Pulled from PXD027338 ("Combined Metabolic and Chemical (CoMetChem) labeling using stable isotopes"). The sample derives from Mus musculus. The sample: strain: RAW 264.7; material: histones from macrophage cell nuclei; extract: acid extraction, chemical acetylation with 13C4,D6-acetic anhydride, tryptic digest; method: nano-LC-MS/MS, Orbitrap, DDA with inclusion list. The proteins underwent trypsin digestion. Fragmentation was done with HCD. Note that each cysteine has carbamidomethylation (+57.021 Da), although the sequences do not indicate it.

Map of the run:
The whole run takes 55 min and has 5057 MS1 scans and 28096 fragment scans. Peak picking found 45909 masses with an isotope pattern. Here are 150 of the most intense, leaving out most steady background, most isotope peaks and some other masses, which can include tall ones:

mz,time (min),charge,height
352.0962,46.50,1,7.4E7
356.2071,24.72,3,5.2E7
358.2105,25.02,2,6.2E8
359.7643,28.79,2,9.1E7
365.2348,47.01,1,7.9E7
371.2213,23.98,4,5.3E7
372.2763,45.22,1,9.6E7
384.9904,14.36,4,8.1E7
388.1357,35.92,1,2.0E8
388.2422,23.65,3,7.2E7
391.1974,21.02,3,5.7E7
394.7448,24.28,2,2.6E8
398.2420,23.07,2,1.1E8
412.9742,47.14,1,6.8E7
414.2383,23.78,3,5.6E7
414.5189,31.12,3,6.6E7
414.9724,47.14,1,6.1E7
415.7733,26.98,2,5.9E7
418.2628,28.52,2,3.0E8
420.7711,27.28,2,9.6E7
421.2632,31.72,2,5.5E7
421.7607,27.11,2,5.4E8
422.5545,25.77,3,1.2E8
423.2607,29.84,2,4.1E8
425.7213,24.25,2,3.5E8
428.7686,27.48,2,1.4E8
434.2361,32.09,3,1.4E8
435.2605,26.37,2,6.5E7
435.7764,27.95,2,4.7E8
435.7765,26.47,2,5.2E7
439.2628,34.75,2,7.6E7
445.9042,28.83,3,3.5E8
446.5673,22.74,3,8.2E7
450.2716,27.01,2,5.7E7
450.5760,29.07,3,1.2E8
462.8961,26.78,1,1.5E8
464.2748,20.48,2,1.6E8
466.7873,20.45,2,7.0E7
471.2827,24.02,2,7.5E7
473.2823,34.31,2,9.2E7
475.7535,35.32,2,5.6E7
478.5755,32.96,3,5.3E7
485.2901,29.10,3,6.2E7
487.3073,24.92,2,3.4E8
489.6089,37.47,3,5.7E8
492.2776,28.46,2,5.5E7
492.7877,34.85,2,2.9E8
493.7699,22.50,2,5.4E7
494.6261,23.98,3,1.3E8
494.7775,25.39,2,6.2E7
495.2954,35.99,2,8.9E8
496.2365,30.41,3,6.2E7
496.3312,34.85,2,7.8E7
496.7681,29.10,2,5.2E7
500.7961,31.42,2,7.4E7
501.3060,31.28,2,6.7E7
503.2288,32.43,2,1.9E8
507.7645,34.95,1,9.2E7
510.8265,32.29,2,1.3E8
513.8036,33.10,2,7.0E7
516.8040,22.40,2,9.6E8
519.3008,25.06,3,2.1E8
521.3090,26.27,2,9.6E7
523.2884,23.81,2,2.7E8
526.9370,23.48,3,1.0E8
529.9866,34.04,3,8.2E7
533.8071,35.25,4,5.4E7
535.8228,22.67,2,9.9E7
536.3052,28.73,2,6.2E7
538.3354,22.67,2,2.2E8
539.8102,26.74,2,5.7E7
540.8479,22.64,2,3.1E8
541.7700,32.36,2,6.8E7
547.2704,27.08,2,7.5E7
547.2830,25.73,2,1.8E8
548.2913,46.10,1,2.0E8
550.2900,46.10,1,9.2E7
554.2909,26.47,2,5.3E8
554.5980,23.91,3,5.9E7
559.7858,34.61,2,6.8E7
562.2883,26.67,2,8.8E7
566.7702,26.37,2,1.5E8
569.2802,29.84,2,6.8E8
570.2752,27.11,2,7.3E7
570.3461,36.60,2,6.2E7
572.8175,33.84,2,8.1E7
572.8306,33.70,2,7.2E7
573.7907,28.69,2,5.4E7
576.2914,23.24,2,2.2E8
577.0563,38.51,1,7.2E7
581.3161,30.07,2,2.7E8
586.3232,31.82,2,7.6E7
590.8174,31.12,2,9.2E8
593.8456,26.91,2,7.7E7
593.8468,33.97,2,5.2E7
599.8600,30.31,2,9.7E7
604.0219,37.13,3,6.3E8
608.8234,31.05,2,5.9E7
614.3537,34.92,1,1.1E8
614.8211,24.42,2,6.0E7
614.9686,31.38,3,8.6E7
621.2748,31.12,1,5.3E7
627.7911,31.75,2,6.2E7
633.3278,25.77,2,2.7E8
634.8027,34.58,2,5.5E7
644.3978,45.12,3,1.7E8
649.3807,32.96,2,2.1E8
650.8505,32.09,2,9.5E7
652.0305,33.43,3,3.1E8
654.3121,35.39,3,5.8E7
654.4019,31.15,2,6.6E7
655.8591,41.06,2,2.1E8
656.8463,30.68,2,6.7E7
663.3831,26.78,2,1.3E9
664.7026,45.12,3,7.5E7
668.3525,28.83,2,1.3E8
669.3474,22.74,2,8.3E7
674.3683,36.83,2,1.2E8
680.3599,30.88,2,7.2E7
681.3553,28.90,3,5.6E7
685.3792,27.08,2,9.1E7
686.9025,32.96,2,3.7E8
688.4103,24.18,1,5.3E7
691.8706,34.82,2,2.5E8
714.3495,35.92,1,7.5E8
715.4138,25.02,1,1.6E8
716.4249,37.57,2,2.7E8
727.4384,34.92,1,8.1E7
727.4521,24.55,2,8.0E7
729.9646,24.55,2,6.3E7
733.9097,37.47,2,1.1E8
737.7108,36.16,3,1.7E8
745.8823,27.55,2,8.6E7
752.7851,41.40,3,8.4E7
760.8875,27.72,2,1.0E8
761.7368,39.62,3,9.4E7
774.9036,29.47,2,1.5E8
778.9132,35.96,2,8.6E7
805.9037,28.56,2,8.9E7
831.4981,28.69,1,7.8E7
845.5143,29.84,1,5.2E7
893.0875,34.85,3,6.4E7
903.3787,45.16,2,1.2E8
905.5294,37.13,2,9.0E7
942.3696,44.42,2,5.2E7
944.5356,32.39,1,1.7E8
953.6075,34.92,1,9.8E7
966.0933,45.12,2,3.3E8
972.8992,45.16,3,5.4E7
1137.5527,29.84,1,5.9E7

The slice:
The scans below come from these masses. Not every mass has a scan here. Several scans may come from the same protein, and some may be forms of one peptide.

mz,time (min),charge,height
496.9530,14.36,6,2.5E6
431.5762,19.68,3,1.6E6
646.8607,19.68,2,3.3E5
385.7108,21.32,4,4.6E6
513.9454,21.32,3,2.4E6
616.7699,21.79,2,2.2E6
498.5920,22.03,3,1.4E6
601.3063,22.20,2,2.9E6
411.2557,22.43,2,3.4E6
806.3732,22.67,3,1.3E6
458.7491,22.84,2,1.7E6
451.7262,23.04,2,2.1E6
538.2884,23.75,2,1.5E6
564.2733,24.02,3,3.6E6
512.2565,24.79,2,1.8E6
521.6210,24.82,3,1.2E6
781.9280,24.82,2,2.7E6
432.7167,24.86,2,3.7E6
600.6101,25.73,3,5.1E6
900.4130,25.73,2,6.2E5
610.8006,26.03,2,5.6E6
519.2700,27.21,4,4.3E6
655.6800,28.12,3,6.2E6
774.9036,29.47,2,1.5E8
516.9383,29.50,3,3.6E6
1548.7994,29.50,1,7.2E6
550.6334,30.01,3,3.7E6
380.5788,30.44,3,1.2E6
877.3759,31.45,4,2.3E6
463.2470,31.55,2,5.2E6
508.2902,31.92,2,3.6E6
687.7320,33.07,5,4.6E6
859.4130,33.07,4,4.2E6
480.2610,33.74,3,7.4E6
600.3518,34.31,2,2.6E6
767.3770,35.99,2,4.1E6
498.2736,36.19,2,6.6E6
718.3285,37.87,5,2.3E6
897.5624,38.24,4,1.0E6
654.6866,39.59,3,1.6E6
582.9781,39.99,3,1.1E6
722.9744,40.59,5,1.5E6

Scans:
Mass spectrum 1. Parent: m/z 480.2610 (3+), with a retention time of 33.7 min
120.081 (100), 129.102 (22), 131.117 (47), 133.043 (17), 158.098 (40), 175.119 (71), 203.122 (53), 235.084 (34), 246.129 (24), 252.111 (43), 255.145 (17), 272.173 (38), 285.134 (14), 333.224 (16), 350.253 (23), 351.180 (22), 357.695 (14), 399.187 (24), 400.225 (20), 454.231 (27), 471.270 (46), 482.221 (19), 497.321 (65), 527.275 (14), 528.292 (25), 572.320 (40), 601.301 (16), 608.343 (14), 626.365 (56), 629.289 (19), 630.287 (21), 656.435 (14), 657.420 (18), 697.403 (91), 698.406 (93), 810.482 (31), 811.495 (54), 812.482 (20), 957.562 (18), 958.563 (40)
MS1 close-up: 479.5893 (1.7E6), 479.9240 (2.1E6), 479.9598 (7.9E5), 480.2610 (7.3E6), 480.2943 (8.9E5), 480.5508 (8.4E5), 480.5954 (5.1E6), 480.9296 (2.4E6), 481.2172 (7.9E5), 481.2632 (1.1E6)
Peptide: unassigned

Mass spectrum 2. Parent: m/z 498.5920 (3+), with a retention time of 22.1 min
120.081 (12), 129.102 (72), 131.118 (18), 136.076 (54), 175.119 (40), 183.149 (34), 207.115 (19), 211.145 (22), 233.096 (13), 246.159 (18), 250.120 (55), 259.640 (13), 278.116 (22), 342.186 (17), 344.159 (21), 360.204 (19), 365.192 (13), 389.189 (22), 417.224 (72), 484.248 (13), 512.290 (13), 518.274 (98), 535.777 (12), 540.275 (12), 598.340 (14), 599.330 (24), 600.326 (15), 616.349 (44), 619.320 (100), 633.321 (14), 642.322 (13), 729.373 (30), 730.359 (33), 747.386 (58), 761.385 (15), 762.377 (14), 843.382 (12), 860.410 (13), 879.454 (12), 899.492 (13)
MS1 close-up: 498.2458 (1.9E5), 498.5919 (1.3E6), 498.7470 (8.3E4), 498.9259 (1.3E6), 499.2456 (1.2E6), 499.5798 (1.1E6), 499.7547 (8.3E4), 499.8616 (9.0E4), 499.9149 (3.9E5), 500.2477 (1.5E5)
Peptide: NYKPIMQTTGNAR (99%)
Explained peaks:
619.32  y6+
518.27  y5+
417.22  y4+
747.39  b6+
250.12  a2+
136.08  Y immonium
616.35  b5+
175.12  y1+
183.15  PI-CO internal
730.36  b6-NH3+
729.37  b6-H2O+
599.33  b5-NH3+
389.19  b3-NH3+
211.15  PI internal
278.12  b2+
344.16  TGNA internal
360.20  y3+
246.16  y2+
342.19  PIM internal
600.33  y11-NH3++
598.34  b5-H2O+
365.19  b6-H2O++
259.64  y5++
860.41  y8-H2O+
535.78  y10-H2O++

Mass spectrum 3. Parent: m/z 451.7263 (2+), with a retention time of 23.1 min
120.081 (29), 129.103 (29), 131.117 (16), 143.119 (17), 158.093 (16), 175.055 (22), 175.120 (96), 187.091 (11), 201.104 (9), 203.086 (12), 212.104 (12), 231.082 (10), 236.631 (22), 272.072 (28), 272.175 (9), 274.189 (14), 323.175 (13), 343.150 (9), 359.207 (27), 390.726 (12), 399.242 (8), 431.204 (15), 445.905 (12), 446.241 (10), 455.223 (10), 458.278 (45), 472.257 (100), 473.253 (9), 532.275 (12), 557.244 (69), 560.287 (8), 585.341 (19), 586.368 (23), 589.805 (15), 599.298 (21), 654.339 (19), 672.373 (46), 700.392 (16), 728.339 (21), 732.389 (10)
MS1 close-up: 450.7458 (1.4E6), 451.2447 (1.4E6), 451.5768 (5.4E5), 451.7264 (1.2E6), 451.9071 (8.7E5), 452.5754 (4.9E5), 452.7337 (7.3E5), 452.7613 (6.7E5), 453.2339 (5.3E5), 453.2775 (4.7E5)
Peptide: M[Oxidation]T[Dehydrated]SLPAER (90%)
Explained peaks:
472.26  y4+
175.12  y1+
672.37  y6+
236.63  y4++
728.34  b7+
599.30  b6+
585.34  y5+
158.09  y1-NH3+
431.20  b4+
203.09  a2+
231.08  b2+
455.22  y4-NH3+

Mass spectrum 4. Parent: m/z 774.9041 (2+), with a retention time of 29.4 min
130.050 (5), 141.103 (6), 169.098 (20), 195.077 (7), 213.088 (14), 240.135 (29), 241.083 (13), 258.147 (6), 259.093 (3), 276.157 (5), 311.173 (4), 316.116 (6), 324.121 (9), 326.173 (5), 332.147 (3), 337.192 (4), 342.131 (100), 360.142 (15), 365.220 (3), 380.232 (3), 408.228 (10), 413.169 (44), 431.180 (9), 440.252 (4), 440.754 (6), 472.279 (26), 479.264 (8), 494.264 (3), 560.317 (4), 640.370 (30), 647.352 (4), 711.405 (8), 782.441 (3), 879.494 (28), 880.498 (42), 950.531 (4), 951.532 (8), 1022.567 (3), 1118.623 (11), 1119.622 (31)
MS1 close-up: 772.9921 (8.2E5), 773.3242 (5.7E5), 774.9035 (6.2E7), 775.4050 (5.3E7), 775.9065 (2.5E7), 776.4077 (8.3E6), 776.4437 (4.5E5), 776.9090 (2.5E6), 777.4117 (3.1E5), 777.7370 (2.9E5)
Peptide: [Acetyl]-SETAPAAPAAPAPVEK (99%)
Explained peaks:
342.13  b3-H2O+
413.17  b4-H2O+
640.37  y6+
240.14  APA internal
879.49  y9+
472.28  y4+
169.10  AP internal
360.14  b3+
241.08  b2-H2O+
1118.62  y12+
408.23  PAAPA internal
431.18  b4+
711.41  y7+
479.26  PAAPAA internal
258.15  y2-H2O+
141.10  AP-CO internal
326.17  PVE internal
130.05  b1+
276.16  y2+
311.17  APAA internal
950.53  y10+
440.25  y9++
332.15  a3+
494.26  PAPVE internal
259.09  b2+
365.22  PAPV internal
782.44  y8+

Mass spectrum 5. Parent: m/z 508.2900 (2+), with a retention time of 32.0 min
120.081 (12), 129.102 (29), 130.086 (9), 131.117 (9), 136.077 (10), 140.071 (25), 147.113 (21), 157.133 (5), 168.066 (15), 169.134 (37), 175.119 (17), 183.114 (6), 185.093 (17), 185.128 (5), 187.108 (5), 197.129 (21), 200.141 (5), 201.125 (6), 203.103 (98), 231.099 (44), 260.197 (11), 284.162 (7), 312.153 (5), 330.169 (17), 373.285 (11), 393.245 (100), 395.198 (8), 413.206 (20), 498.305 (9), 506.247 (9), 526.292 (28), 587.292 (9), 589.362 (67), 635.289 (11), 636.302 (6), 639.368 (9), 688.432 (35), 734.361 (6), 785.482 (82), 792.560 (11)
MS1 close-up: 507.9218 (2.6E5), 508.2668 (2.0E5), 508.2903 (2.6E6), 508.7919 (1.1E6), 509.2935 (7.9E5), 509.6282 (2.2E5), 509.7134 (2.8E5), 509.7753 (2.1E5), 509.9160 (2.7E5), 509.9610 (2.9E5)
Peptide: TEPVETVLK (99%)
Explained peaks:
393.25  y7++
203.10  a2+
785.48  y7+
589.36  y5+
231.10  b2+
169.13  PV-CO internal
688.43  y6+
129.10  y1-H2O+
526.29  PVETV internal
147.11  y1+
197.13  PV internal
330.17  VET internal
260.20  y2+
130.09  y1-NH3+
183.11  TV-H2O internal
201.13  TV internal

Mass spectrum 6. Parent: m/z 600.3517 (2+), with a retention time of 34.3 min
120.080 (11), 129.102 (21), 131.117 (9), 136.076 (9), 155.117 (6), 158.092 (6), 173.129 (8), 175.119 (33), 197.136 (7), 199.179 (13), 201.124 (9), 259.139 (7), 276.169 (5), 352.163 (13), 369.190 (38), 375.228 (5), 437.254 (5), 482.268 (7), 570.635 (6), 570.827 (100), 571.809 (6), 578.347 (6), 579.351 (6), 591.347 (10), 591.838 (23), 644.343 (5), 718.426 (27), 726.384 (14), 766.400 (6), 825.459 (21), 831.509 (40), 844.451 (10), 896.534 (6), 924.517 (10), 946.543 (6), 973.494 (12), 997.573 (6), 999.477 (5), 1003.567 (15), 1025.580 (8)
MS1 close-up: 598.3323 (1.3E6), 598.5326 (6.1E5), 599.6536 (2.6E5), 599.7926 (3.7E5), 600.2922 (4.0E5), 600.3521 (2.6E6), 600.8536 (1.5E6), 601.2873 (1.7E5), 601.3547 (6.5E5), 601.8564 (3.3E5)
Peptide: KVFLHEATVR (55%) / KFVLHEATVR (5%)
The order of two neighbouring residues is in doubt.
Explained peaks (best match):
175.12  y1+
591.84  p-NH3++
825.46  b7+
120.08  F immonium
591.35  p-H2O++
1025.58  b9+
158.09  y1-NH3+
375.23  y3+

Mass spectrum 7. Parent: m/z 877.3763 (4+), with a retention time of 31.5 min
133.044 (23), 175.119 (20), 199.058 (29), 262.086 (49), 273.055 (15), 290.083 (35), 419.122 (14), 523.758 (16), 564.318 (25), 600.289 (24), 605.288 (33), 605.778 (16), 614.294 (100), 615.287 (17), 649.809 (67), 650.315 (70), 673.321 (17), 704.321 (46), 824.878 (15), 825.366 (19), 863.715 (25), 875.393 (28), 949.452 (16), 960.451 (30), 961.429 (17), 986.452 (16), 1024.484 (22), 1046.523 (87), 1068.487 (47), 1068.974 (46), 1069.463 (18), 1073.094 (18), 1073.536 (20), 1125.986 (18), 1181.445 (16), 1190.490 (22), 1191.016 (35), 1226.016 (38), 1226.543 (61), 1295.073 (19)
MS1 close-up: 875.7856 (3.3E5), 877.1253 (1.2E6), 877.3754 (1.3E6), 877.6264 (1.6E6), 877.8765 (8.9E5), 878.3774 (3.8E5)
Peptide: CEEQEELHAEDSEGLTTQWREEDEEEAAR selected as M+1 (90%)
Explained peaks:
262.09  a2+
1068.49  y18++
704.32  y6+
1226.02  y21++
290.08  b2+
960.45  y16++
875.39  y14++
600.29  QWRE internal
133.04  a1+
1190.49  y20++
175.12  y1+
1125.99  y19++
824.88  y13++
419.12  b3+

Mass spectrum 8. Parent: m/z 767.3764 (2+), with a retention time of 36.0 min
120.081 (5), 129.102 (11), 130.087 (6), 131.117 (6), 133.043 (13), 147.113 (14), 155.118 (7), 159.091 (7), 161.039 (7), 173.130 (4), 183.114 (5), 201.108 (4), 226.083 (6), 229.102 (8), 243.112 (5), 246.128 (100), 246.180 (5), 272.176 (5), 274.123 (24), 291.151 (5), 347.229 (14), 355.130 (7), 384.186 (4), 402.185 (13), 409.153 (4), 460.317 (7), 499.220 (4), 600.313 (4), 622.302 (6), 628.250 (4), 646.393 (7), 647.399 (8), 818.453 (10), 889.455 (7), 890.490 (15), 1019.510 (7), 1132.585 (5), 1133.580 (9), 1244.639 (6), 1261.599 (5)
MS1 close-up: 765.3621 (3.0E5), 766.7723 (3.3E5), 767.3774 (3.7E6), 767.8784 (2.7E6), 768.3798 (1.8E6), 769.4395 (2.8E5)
Peptide: CIQNEAGDWLTVK (99%)
Explained peaks:
246.13  a2+
274.12  b2+
347.23  y3+
147.11  y1+
133.04  a1+
402.19  b3+
129.10  y1-H2O+
818.45  y7+
159.09  W immonium
646.39  y5+
460.32  y4+
130.09  y1-NH3+
622.30  y11-NH3++
246.18  y2+
1132.59  y10+
243.11  QN internal
628.25  b5-NH3+

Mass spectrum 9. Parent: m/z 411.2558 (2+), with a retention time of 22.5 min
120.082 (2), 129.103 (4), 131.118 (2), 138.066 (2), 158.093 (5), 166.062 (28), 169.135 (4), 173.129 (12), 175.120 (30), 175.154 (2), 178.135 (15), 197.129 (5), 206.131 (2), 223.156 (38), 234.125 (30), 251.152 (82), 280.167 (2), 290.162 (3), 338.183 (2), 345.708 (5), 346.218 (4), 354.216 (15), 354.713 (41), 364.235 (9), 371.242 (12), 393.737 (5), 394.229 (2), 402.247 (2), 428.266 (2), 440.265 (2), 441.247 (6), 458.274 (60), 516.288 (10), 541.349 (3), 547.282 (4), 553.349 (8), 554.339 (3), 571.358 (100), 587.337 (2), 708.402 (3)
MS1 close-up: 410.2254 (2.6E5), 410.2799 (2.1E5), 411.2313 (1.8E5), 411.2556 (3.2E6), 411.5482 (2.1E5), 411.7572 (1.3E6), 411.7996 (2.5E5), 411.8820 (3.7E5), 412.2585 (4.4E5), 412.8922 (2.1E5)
Peptide: LHLSPVR (98%)
Explained peaks:
571.36  y5+
251.15  b2+
458.27  y4+
354.71  y6++
223.16  a2+
175.12  y1+
354.22  y3-NH3+
371.24  y3+
364.24  b3+
553.35  y5-H2O+
441.25  y4-NH3+
345.71  y6-H2O++
197.13  PV internal
158.09  y1-NH3+
169.14  PV-CO internal
440.27  y4-H2O+
338.18  HLS internal
402.25  p-H2O++

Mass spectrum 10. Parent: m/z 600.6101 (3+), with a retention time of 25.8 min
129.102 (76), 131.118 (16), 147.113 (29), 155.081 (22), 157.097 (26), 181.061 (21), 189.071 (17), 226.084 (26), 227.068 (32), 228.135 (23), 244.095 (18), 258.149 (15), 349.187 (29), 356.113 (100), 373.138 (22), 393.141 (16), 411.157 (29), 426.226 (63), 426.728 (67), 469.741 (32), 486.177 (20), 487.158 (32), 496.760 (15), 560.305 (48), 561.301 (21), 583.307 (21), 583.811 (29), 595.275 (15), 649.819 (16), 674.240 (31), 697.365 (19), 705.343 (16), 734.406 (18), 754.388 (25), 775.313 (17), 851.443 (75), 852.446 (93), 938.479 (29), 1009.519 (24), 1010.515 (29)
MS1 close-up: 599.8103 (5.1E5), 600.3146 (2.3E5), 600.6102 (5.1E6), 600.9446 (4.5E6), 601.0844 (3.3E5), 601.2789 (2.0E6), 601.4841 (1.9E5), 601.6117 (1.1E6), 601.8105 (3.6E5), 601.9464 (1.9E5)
Peptide: QDEMMGVASPGHGVQEK (99%)
Explained peaks:
356.11  b3-NH3+
129.10  y1-H2O+
851.44  y8+
426.73  y8++ iso1
426.23  y8++
560.31  y5+
487.16  b4-NH3+
469.74  y9++
227.07  b2-NH3+
674.24  b6-H2O+
938.48  y9+
147.11  y1+
349.19  y6++
583.81  y12++ iso1
1010.52  y10+ iso1
226.08  b2-H2O+
157.10  GV internal
754.39  y7+
1009.52  y10+
228.14  VQ internal
155.08  PG internal
373.14  b3+
583.31  y12++
486.18  b4-H2O+
697.37  y6+
244.10  b2+
189.07  MG internal
705.34  y14-H2O++
258.15  y2-H2O+

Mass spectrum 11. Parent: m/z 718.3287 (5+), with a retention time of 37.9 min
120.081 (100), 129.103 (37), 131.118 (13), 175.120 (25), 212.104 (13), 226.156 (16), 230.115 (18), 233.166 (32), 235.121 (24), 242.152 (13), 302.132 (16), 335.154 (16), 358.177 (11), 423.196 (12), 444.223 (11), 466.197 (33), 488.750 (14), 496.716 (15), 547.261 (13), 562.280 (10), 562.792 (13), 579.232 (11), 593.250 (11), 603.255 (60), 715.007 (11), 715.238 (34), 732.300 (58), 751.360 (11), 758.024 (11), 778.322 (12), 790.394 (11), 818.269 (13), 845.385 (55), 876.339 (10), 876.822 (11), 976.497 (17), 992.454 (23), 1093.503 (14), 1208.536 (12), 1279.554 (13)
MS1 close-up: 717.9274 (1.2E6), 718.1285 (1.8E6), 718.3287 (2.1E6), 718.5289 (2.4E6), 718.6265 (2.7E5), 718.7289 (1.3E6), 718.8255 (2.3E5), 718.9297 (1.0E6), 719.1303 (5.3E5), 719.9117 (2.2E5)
Peptide: none found

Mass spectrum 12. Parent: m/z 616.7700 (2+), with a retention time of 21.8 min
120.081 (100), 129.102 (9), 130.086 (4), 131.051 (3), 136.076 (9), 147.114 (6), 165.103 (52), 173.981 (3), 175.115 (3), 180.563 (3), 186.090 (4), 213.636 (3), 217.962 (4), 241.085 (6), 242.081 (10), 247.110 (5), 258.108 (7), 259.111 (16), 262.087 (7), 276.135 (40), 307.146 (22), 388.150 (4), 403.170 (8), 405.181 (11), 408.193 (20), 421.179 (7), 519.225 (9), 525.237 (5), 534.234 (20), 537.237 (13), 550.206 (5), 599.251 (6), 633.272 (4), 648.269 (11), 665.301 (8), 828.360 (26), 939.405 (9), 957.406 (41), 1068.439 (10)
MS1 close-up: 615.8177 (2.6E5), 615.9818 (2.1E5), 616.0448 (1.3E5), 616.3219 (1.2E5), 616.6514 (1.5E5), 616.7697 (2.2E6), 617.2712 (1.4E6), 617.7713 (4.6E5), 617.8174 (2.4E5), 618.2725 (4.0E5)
Peptide: FQEYQETCK (99%)
Explained peaks:
120.08  F immonium
957.41  y7+
276.14  b2+
828.36  y6+
307.15  y2+
408.19  y3+
534.23  y8-H2O++
259.11  b2-NH3+
537.24  y4+
648.27  y5-NH3+
405.18  b3+
1068.44  y8-NH3+
519.23  y4-H2O+
136.08  Y immonium
129.10  y1-H2O+
665.30  y5+
258.11  QE internal
262.09  TC internal
147.11  y1+
388.15  b3-NH3+
130.09  y1-NH3+

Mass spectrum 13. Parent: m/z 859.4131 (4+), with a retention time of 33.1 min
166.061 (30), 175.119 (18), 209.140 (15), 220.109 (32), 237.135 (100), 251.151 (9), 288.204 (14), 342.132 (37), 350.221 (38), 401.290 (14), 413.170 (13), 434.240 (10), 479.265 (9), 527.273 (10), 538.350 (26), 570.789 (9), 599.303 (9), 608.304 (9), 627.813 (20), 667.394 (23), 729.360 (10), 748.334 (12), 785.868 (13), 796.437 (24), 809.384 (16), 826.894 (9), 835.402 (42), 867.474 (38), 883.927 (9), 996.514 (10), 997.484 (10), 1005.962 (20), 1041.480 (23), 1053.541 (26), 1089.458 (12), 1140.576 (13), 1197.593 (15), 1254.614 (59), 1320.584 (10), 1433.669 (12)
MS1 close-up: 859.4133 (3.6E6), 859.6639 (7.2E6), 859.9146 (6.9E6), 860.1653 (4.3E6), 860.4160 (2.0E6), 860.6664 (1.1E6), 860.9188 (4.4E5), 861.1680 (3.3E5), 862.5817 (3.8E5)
Peptide: VHLEESNLSYREPDPEDAVGGSGEAEEHLIR (99%)
Explained peaks:
237.14  b2+
1254.61  y12+
835.40  b14++
867.47  y7+
350.22  b3+
342.13  EPD internal
538.35  y4+
1053.54  y9+
796.44  y6+
1041.48  b18++
667.39  y5+
1005.96  b17++
627.81  y12++
175.12  y1+
809.38  b7+
1197.59  y11+
209.14  a2+
288.20  y2+
401.29  y3+
1140.58  y10+
413.17  PEDA internal
729.36  b12++
527.27  y9++
996.51  y8+
434.24  y7++
608.30  b5+
570.79  y10++
251.15  HL internal
826.89  b14-NH3++
883.93  b15++
599.30  y11++
479.27  b4+

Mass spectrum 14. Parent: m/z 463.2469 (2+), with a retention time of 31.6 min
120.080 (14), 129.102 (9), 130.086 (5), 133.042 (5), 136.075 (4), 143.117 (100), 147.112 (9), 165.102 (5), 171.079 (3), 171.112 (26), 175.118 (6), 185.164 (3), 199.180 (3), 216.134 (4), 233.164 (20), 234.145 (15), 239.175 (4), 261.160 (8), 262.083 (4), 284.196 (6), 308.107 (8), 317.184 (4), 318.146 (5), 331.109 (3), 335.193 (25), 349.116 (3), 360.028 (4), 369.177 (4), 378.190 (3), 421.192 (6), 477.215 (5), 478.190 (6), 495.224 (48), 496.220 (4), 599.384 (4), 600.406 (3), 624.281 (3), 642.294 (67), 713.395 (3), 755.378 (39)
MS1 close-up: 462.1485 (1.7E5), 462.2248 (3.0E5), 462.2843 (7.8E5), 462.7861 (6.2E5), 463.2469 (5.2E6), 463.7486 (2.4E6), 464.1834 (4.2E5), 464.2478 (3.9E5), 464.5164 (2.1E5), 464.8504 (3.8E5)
Peptide: GLLFCTSK (99%)
Explained peaks:
143.12  a2+
642.29  y5+
495.22  y4+
755.38  y6+
171.11  b2+
335.19  y3+
233.16  LF-CO internal
234.15  y2+
120.08  F immonium
129.10  y1-H2O+
147.11  y1+
261.16  LF internal
308.11  FC internal
421.19  LFC internal
478.19  y4-NH3+
284.20  b3+
477.22  y4-H2O+
130.09  y1-NH3+
133.04  C(cam) immonium
317.18  y3-H2O+
216.13  y2-H2O+
331.11  CTS-H2O internal
378.19  y6++
624.28  y5-H2O+
349.12  CTS internal

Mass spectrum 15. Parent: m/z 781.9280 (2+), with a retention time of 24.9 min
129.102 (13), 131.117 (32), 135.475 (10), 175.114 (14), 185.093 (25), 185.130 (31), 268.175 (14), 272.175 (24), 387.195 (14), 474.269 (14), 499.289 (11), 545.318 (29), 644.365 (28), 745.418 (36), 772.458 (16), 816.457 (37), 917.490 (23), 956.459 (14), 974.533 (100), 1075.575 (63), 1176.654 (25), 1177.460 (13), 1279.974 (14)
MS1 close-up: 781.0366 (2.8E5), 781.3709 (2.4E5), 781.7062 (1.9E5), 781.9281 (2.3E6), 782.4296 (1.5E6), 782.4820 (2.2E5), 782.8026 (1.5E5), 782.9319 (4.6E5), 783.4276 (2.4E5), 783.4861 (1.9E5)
Peptide: IATTTTGTATVATTPR (99%)
Explained peaks:
974.53  y10+
1075.58  y11+
816.46  y8+
745.42  y7+
185.13  b2+
644.37  y6+
272.18  y2+
917.49  y9+
474.27  y4+

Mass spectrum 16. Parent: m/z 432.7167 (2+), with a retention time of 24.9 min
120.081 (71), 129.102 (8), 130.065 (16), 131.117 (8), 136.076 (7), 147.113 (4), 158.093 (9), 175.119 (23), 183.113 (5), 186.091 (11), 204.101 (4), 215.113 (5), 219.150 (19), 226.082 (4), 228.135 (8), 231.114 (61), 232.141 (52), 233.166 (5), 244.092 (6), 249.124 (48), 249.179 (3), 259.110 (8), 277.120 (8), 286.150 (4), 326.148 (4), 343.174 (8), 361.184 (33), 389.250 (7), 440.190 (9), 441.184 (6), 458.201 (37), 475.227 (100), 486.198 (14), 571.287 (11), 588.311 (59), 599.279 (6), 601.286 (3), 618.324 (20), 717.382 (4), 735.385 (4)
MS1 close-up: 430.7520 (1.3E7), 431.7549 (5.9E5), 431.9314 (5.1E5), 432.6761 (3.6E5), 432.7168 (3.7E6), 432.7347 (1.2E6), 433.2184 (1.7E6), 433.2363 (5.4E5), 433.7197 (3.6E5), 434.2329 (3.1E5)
Peptide: EFLNEGR (99%)
Explained peaks:
475.23  y4+
120.08  F immonium
588.31  y5+
232.14  y2+
249.12  a2+
458.20  y4-NH3+
361.18  y3+
175.12  y1+
571.29  y5-NH3+
158.09  y1-NH3+
259.11  b2-H2O+
343.17  y3-H2O+
228.14  LN internal
277.12  b2+
244.09  NE internal
215.11  y2-NH3+
226.08  NE-H2O internal
735.39  y6+

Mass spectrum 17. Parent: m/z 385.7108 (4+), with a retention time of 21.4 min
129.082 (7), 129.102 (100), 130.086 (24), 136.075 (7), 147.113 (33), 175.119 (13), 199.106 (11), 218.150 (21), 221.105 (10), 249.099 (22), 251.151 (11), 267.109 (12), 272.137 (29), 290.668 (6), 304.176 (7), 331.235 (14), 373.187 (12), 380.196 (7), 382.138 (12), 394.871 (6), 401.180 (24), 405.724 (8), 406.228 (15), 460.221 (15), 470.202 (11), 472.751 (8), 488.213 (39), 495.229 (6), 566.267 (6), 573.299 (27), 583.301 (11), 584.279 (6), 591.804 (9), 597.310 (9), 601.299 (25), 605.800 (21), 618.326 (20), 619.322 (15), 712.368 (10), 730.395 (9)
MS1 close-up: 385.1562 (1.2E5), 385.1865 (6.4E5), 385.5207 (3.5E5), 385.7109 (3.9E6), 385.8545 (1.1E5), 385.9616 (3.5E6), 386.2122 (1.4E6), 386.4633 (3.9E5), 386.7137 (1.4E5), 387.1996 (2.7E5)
Peptide: RDESLKVDEHLAK (99%)
Explained peaks:
129.10  y1-H2O+
488.21  b4+
147.11  y1+
272.14  b2+
573.30  a5+
601.30  b5+
401.18  b3+
130.09  y1-NH3+
218.15  y2+
406.23  y7++
331.24  y3+
382.14  DEH internal
373.19  a3+
470.20  b4-H2O+
712.37  y6+
405.72  b7-H2O++
380.20  EHL internal
584.28  b5-NH3+

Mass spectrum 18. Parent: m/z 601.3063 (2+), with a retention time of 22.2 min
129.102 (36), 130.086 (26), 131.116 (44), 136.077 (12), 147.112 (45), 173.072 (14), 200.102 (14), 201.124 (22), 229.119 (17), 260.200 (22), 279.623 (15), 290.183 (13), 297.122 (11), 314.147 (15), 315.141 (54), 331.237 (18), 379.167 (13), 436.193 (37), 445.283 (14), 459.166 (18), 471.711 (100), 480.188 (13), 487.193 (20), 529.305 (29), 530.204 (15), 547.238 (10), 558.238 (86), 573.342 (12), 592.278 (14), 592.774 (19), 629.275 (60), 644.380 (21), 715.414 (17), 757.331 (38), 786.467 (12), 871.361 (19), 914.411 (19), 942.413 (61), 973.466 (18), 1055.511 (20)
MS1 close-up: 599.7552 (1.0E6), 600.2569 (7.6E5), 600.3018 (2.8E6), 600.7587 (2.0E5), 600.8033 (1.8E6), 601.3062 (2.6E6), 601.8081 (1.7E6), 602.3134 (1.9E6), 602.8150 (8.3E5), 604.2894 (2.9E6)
Peptide: M[Oxidation]AT[Dehydrated]NAAAQNAIK (85%)
Explained peaks:
558.24  b6+
942.41  b10+
629.28  b7+
147.11  y1+
757.33  b8+
129.10  y1-H2O+
130.09  y1-NH3+
260.20  y2+
644.38  y6+
487.19  b5+
1055.51  b11+
871.36  b9+
331.24  y3+
715.41  y7+
314.15  AQN internal
445.28  y4+
573.34  y5+
786.47  y8+

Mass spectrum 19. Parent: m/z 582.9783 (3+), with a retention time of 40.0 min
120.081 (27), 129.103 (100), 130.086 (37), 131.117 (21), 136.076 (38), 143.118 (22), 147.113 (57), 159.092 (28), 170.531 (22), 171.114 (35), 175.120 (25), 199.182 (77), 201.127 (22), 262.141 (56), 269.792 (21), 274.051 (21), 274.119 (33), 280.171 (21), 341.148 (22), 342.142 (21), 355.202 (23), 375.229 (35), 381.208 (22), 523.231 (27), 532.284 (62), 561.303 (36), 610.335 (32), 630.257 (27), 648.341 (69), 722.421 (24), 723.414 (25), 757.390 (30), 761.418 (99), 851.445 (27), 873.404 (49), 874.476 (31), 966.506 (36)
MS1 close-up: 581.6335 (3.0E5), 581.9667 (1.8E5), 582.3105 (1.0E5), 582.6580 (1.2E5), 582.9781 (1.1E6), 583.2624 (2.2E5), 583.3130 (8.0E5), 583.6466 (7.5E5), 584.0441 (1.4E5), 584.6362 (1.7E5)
Peptide: ILDKCNEIISWLDK (99%)
Explained peaks:
129.10  y1-H2O+
761.42  y6+
199.18  a2+
648.34  y5+
147.11  y1+
262.14  y2+
873.40  b7+
130.09  y1-NH3+
561.30  y4+
375.23  y3+
274.12  SW internal
159.09  W immonium
381.21  y6++

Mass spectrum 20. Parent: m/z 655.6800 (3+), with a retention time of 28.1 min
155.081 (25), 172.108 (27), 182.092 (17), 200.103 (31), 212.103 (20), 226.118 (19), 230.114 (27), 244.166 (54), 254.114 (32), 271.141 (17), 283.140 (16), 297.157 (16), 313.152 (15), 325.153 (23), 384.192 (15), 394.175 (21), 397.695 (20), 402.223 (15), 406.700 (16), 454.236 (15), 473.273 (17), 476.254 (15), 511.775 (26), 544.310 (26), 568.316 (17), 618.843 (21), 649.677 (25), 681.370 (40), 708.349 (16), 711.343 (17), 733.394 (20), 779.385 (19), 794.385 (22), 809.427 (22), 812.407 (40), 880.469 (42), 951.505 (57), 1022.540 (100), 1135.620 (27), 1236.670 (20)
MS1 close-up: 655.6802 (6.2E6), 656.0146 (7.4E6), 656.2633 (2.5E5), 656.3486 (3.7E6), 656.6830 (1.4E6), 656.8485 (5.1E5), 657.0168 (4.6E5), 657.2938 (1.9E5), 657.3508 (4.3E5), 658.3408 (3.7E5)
Peptide: QAAASATQTIAAAQHAASAPK (99%)
Explained peaks:
1022.54  y11+
951.51  y10+
244.17  y2+
880.47  y9+
681.37  y7+
254.11  b3-NH3+
200.10  b2+
230.11  TQ internal
172.11  a2+
1135.62  y12+
544.31  y6+
511.78  y11++
649.68  p-H2O+++
325.15  b4-NH3+
809.43  y8+
618.84  y13++
1236.67  y13+
212.10  TQ-H2O internal
733.39  y15++
271.14  b3+
711.34  b8-H2O+
473.27  y5+
568.32  y12++
182.09  b2-H2O+
476.25  y10++

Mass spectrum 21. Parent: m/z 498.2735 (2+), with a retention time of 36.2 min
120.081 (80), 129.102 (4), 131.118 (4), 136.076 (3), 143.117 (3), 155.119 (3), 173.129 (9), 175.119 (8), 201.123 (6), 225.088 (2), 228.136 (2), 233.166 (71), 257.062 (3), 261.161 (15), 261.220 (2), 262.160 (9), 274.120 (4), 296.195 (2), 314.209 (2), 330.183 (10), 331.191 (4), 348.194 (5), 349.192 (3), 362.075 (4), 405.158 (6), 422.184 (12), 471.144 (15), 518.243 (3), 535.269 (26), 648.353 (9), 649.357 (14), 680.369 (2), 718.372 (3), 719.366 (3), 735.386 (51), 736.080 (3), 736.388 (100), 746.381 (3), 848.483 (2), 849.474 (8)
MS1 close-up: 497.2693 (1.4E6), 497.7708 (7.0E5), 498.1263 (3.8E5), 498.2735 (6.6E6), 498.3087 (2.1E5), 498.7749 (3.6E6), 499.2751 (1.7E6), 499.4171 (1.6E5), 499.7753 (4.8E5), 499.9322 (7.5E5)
Peptide: FLSILCSR (99%)
Explained peaks:
120.08  F immonium
233.17  a2+
735.39  y6+
535.27  y4+
261.16  b2+
422.18  y3+
330.18  b3-H2O+
173.13  LS-CO internal
648.35  y5+
175.12  y1+
405.16  y3-NH3+
201.12  LS internal
348.19  b3+
518.24  y4-NH3+
314.21  LSI internal

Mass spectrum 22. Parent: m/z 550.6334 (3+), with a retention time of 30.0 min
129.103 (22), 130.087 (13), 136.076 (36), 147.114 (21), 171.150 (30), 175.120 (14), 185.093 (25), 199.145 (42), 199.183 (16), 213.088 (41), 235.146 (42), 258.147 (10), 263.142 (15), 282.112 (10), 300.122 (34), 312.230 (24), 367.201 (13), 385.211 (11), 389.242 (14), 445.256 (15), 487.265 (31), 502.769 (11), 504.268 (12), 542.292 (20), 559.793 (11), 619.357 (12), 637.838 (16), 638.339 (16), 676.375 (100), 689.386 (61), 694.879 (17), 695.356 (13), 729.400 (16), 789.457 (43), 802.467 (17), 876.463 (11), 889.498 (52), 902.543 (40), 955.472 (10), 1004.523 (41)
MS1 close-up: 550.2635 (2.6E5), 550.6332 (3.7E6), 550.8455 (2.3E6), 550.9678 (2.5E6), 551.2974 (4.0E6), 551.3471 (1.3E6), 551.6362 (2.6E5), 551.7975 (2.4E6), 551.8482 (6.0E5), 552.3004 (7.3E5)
Peptide: YVIGVGNAFNKPQSR (98%)
Explained peaks:
235.15  a2+
136.08  Y immonium
487.27  y4+
694.88  b13++
638.34  y12++ iso1
637.84  y12++
729.40  y6+
263.14  b2+
175.12  y1+
876.46  y7+
559.79  y10++

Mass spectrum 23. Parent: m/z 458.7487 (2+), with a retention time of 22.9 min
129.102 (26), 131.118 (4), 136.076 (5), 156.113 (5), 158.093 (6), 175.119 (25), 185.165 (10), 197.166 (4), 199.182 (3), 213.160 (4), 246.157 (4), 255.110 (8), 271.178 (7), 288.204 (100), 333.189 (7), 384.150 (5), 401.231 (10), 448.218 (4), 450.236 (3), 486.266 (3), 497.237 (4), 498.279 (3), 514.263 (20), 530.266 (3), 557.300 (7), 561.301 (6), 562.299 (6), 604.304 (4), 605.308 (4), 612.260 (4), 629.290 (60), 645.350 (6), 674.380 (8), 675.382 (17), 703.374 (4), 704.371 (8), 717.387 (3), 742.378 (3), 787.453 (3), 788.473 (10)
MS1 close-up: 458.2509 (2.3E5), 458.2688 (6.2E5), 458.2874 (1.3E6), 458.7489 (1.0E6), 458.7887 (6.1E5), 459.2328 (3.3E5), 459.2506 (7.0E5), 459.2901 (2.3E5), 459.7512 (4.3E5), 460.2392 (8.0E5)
Peptide: DRELDLR (85%)
Explained peaks:
288.20  y2+
629.29  b5+
175.12  y1+
514.26  b4+
401.23  y6++
255.11  b2-NH3+
271.18  y2-NH3+
158.09  y1-NH3+
384.15  b3-NH3+
497.24  b4-NH3+
612.26  b5-NH3+
486.27  a4+
742.38  b6+
450.24  p-NH3++

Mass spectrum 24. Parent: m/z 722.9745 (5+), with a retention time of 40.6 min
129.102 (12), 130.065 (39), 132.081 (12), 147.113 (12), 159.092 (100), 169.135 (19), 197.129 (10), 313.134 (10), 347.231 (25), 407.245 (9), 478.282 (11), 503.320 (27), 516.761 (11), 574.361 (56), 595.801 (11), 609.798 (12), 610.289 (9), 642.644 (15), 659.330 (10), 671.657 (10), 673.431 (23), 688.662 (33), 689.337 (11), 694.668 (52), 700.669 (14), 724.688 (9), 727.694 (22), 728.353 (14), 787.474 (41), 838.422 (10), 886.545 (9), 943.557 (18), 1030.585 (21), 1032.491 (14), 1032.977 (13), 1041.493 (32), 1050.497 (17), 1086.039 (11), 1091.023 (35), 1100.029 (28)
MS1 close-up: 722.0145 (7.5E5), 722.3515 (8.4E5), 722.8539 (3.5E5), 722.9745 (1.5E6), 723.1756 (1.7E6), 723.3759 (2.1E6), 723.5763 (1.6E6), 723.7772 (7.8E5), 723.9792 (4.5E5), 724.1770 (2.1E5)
Peptide: LGVHALSCHGWVLGEHGDSSVPVWSGVNVAGVSLK (99%)
Explained peaks:
159.09  W immonium
574.36  y6+
787.47  y8+
1091.02  b21-H2O++
1041.49  b20-H2O++
1100.03  b21++
503.32  y5+
347.23  y3+
673.43  y7+
727.69  y22+++
1030.59  y11+
169.14  VP-CO internal
943.56  y10+
1050.50  b20++
642.64  b18+++
1032.49  b10+
700.67  b20+++
609.80  b11++
129.10  y1-H2O+
147.11  y1+
478.28  b5+
516.76  b10++
659.33  b12++
197.13  VP internal
671.66  b19+++
838.42  b8+
407.25  b4+
886.55  y9+

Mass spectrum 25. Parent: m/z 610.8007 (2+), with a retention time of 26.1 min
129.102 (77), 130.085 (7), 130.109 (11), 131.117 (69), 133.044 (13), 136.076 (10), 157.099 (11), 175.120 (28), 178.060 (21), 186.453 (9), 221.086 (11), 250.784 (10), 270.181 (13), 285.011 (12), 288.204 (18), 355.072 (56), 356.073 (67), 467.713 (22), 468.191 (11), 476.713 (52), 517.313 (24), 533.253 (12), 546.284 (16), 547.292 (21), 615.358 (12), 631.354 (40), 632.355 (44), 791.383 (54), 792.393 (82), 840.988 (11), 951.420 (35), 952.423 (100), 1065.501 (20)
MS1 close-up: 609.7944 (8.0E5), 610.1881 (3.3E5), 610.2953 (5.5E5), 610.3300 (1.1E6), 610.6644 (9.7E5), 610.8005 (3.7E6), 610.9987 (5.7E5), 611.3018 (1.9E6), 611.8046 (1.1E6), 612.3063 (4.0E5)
Peptide: GVICCNGATLR (99%)
Explained peaks:
129.10  a2+
791.38  y7+
631.35  y6+
951.42  y8+
175.12  y1+
517.31  y5+
288.20  y2+
270.18  b3+
133.04  C(cam) immonium
157.10  b2+

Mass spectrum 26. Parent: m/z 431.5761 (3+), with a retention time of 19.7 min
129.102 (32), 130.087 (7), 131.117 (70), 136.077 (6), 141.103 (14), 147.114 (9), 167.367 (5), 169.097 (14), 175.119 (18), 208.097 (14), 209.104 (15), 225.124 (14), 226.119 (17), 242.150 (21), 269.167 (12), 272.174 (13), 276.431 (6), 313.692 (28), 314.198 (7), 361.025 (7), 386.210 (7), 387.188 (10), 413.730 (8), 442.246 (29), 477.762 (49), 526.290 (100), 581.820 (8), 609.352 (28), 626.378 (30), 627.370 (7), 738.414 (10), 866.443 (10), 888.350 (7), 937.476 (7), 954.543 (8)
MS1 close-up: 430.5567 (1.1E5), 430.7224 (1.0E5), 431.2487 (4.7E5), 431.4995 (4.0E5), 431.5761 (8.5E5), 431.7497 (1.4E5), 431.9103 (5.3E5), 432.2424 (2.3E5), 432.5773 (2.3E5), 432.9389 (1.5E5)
Peptide: LQPAGAEPTRPR (99%)
Explained peaks:
526.29  y10++
477.76  y9++
626.38  y5+
442.25  y8++
313.69  y5++
609.35  y5-NH3+
242.15  b2+
175.12  y1+
226.12  QP internal
141.10  PA-CO internal
169.10  PA internal
225.12  b2-NH3+
272.17  y2+
866.44  y8-NH3+
413.73  y7++
937.48  y9-NH3+

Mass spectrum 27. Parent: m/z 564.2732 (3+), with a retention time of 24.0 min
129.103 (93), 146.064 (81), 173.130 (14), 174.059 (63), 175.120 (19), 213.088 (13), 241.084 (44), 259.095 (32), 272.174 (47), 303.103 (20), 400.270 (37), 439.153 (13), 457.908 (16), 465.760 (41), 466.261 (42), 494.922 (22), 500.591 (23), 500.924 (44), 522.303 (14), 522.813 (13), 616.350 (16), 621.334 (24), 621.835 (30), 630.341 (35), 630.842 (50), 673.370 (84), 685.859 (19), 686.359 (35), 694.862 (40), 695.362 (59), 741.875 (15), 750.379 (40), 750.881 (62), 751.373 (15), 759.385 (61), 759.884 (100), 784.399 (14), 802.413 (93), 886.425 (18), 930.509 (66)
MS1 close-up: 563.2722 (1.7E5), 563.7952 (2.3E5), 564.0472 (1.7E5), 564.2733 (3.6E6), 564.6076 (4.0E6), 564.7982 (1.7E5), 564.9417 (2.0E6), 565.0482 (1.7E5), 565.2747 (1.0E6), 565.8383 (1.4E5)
Peptide: [Acetyl]-MEEESIKEGSEKPR (99%)
Explained peaks:
759.88  y13++ iso1
802.41  y7+
673.37  y6+
146.06  a1+
930.51  y8+
174.06  b1+
750.88  y13-NH3++
759.39  y13++
695.36  y12++ iso1
630.84  y11++ iso1
272.17  y2+
241.08  EE-H2O internal
466.26  y8++ iso1
465.76  y8++
694.86  y12++
750.38  y13-H2O++
400.27  y3+
686.36  y12-NH3++
630.34  y11++
259.10  EE internal
621.84  y11-NH3++
621.33  y11-H2O++
303.10  b2+
685.86  y12-H2O++
175.12  y1+
616.35  y5+
522.30  y9++
784.40  y7-H2O+

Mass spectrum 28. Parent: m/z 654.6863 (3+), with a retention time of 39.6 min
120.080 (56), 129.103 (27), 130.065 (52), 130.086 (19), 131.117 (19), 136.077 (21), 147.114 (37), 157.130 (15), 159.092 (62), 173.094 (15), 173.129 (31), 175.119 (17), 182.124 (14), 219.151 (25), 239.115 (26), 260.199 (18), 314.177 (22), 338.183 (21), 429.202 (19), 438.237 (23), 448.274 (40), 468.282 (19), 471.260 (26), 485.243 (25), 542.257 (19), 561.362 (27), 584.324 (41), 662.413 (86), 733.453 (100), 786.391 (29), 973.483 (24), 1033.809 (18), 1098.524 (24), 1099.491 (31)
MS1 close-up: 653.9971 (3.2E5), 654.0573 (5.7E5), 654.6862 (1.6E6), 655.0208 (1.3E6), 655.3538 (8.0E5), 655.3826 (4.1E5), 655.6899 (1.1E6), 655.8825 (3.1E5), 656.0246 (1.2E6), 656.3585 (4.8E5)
Peptide: FVTHVSDWGSLATISTIK (99%)
Explained peaks:
733.45  y7+
662.41  y6+
159.09  W immonium
120.08  F immonium
584.32  b5+
448.27  y4+
147.11  y1+
786.39  b7+
561.36  y5+
129.10  y1-H2O+
239.12  TH internal
219.15  a2+
1098.52  b10-H2O+
338.18  VTH internal
130.09  y1-NH3+
260.20  y2+
173.09  AT internal

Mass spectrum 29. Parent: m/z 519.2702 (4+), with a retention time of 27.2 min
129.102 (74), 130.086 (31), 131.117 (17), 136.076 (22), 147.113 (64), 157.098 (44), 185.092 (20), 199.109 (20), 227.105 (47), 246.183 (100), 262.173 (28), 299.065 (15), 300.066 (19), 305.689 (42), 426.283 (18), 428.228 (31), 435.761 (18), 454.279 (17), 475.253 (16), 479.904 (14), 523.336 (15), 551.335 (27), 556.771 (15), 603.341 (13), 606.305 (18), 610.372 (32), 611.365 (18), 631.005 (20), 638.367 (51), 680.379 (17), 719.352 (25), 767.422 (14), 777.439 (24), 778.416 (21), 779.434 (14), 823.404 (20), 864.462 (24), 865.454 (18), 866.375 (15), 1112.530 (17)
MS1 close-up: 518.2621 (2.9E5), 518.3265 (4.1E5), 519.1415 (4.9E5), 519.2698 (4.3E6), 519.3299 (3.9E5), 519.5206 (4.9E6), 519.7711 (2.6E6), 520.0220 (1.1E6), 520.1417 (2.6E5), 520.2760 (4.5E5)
Peptide: SPSRPLPEVTDEYKNDVK (90%)
Explained peaks:
246.18  y2+
129.10  y1-H2O+
147.11  y1+
638.37  b6+
157.10  a2+
610.37  a6+
130.09  y1-NH3+
428.23  b4+
551.34  PSRPL internal
864.46  b8+
136.08  Y immonium
185.09  b2+
454.28  SRPL internal
475.25  y4+
603.34  y5+

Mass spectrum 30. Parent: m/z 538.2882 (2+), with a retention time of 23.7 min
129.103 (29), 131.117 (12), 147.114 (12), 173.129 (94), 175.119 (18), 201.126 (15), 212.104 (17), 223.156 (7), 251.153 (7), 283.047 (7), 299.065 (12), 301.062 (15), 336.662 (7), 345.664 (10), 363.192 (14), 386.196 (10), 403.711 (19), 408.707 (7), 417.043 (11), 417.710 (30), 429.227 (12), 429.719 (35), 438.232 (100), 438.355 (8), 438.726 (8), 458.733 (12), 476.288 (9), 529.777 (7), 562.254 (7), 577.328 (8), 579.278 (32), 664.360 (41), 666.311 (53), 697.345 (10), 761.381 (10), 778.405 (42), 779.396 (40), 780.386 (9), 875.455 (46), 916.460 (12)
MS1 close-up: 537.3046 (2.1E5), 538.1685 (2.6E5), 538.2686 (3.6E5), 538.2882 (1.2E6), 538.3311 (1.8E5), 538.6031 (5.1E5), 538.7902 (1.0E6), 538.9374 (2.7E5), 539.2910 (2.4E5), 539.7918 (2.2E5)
Peptide: SLPNSTLSEK (99%)
Explained peaks:
438.23  y8++
173.13  a2+
875.46  y8+
778.41  y7+
664.36  y6+
429.72  y8-NH3++
129.10  y1-H2O+
212.10  PN internal
201.13  b2+
363.19  y3+
429.23  y8-H2O++
147.11  y1+
761.38  y7-NH3+
577.33  y5+
529.78  p-NH3++

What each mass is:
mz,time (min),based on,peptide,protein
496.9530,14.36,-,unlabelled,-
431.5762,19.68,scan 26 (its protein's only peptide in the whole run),LQPAGAEPTRPR,Eloa (rests on one peptide)
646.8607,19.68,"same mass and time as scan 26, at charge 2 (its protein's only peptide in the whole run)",LQPAGAEPTRPR,Eloa (rests on one peptide)
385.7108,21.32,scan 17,RDESLKVDEHLAK,Anxa3
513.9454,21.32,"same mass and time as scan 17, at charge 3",RDESLKVDEHLAK,Anxa3
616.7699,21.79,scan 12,FQEYQETCK,Sp140l2
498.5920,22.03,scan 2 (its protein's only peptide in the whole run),NYKPIMQTTGNAR,Nceh1 (rests on one peptide)
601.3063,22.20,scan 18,M[Oxidation]AT[Dehydrated]NAAAQNAIK,Tln1
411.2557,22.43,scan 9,LHLSPVR,Lrpap1
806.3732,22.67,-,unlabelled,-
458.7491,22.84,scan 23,DRELDLR,-
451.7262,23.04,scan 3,M[Oxidation]T[Dehydrated]SLPAER,Nmt1
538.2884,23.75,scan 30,SLPNSTLSEK,Plekho2
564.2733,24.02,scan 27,[Acetyl]-MEEESIKEGSEKPR,Plekho2
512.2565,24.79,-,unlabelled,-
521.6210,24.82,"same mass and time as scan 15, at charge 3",IATTTTGTATVATTPR,Numa1
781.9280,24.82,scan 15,IATTTTGTATVATTPR,Numa1
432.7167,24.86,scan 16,EFLNEGR,Sp140l2
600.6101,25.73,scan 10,QDEMMGVASPGHGVQEK,Sp140l2
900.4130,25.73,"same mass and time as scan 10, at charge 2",QDEMMGVASPGHGVQEK,Sp140l2
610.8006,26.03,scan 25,GVICCNGATLR,Sp140l2
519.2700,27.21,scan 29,SPSRPLPEVTDEYKNDVK,Ssb
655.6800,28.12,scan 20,QAAASATQTIAAAQHAASAPK,Tln1
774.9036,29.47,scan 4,[Acetyl]-SETAPAAPAAPAPVEK,H1-3
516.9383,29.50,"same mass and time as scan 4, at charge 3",[Acetyl]-SETAPAAPAAPAPVEK,H1-3
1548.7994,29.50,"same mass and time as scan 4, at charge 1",[Acetyl]-SETAPAAPAAPAPVEK,H1-3
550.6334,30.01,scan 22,YVIGVGNAFNKPQSR,Itgam
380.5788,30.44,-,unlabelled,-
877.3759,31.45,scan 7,CEEQEELHAEDSEGLTTQWREEDEEEAAR selected as M+1,Lsp1
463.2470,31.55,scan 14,GLLFCTSK,Sp140l2
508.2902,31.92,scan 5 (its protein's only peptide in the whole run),TEPVETVLK,Ptgr3 (rests on one peptide)
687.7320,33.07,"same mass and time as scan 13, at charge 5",VHLEESNLSYREPDPEDAVGGSGEAEEHLIR,Lsp1
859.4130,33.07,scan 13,VHLEESNLSYREPDPEDAVGGSGEAEEHLIR,Lsp1
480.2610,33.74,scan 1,unlabelled,-
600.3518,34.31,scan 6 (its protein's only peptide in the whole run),KVFLHEATVR (uncertain),"Srebf2, if the peptide is right (rests on one peptide)"
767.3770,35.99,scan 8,CIQNEAGDWLTVK,Sp140l2
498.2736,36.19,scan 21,FLSILCSR,Anxa4
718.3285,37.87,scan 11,unlabelled,-
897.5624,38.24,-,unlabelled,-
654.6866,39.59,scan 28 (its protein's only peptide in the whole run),FVTHVSDWGSLATISTIK,Creg1 (rests on one peptide)
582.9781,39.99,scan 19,ILDKCNEIISWLDK,Hspa8
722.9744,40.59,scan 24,LGVHALSCHGWVLGEHGDSSVPVWSGVNVAGVSLK,Ldha

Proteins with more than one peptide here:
- Scans 7 and 13: 2 peptides of Lymphocyte-specific protein 1 (Lsp1, P19973). These scans cover residues 10-38 and 131-161 of its 330 residues.
- Scans 8, 10, 12, 14, 16 and 25: 6 peptides of C130026I21Rik protein (Sp140l2, Q922J2). These scans cover residues 64-72, 221-237, 338-357, 366-376 and 382-389 of its 397 residues.
- Scans 18 and 20: 2 peptides of Talin-1 (Tln1, P26039). These scans cover residues 899-910 and 923-943 of its 2541 residues.
- Scans 27 and 30: 2 peptides of Pleckstrin homology domain-containing family O member 2 (Plekho2, Q8K124). These scans cover residues 1-14 and 261-270 of its 495 residues.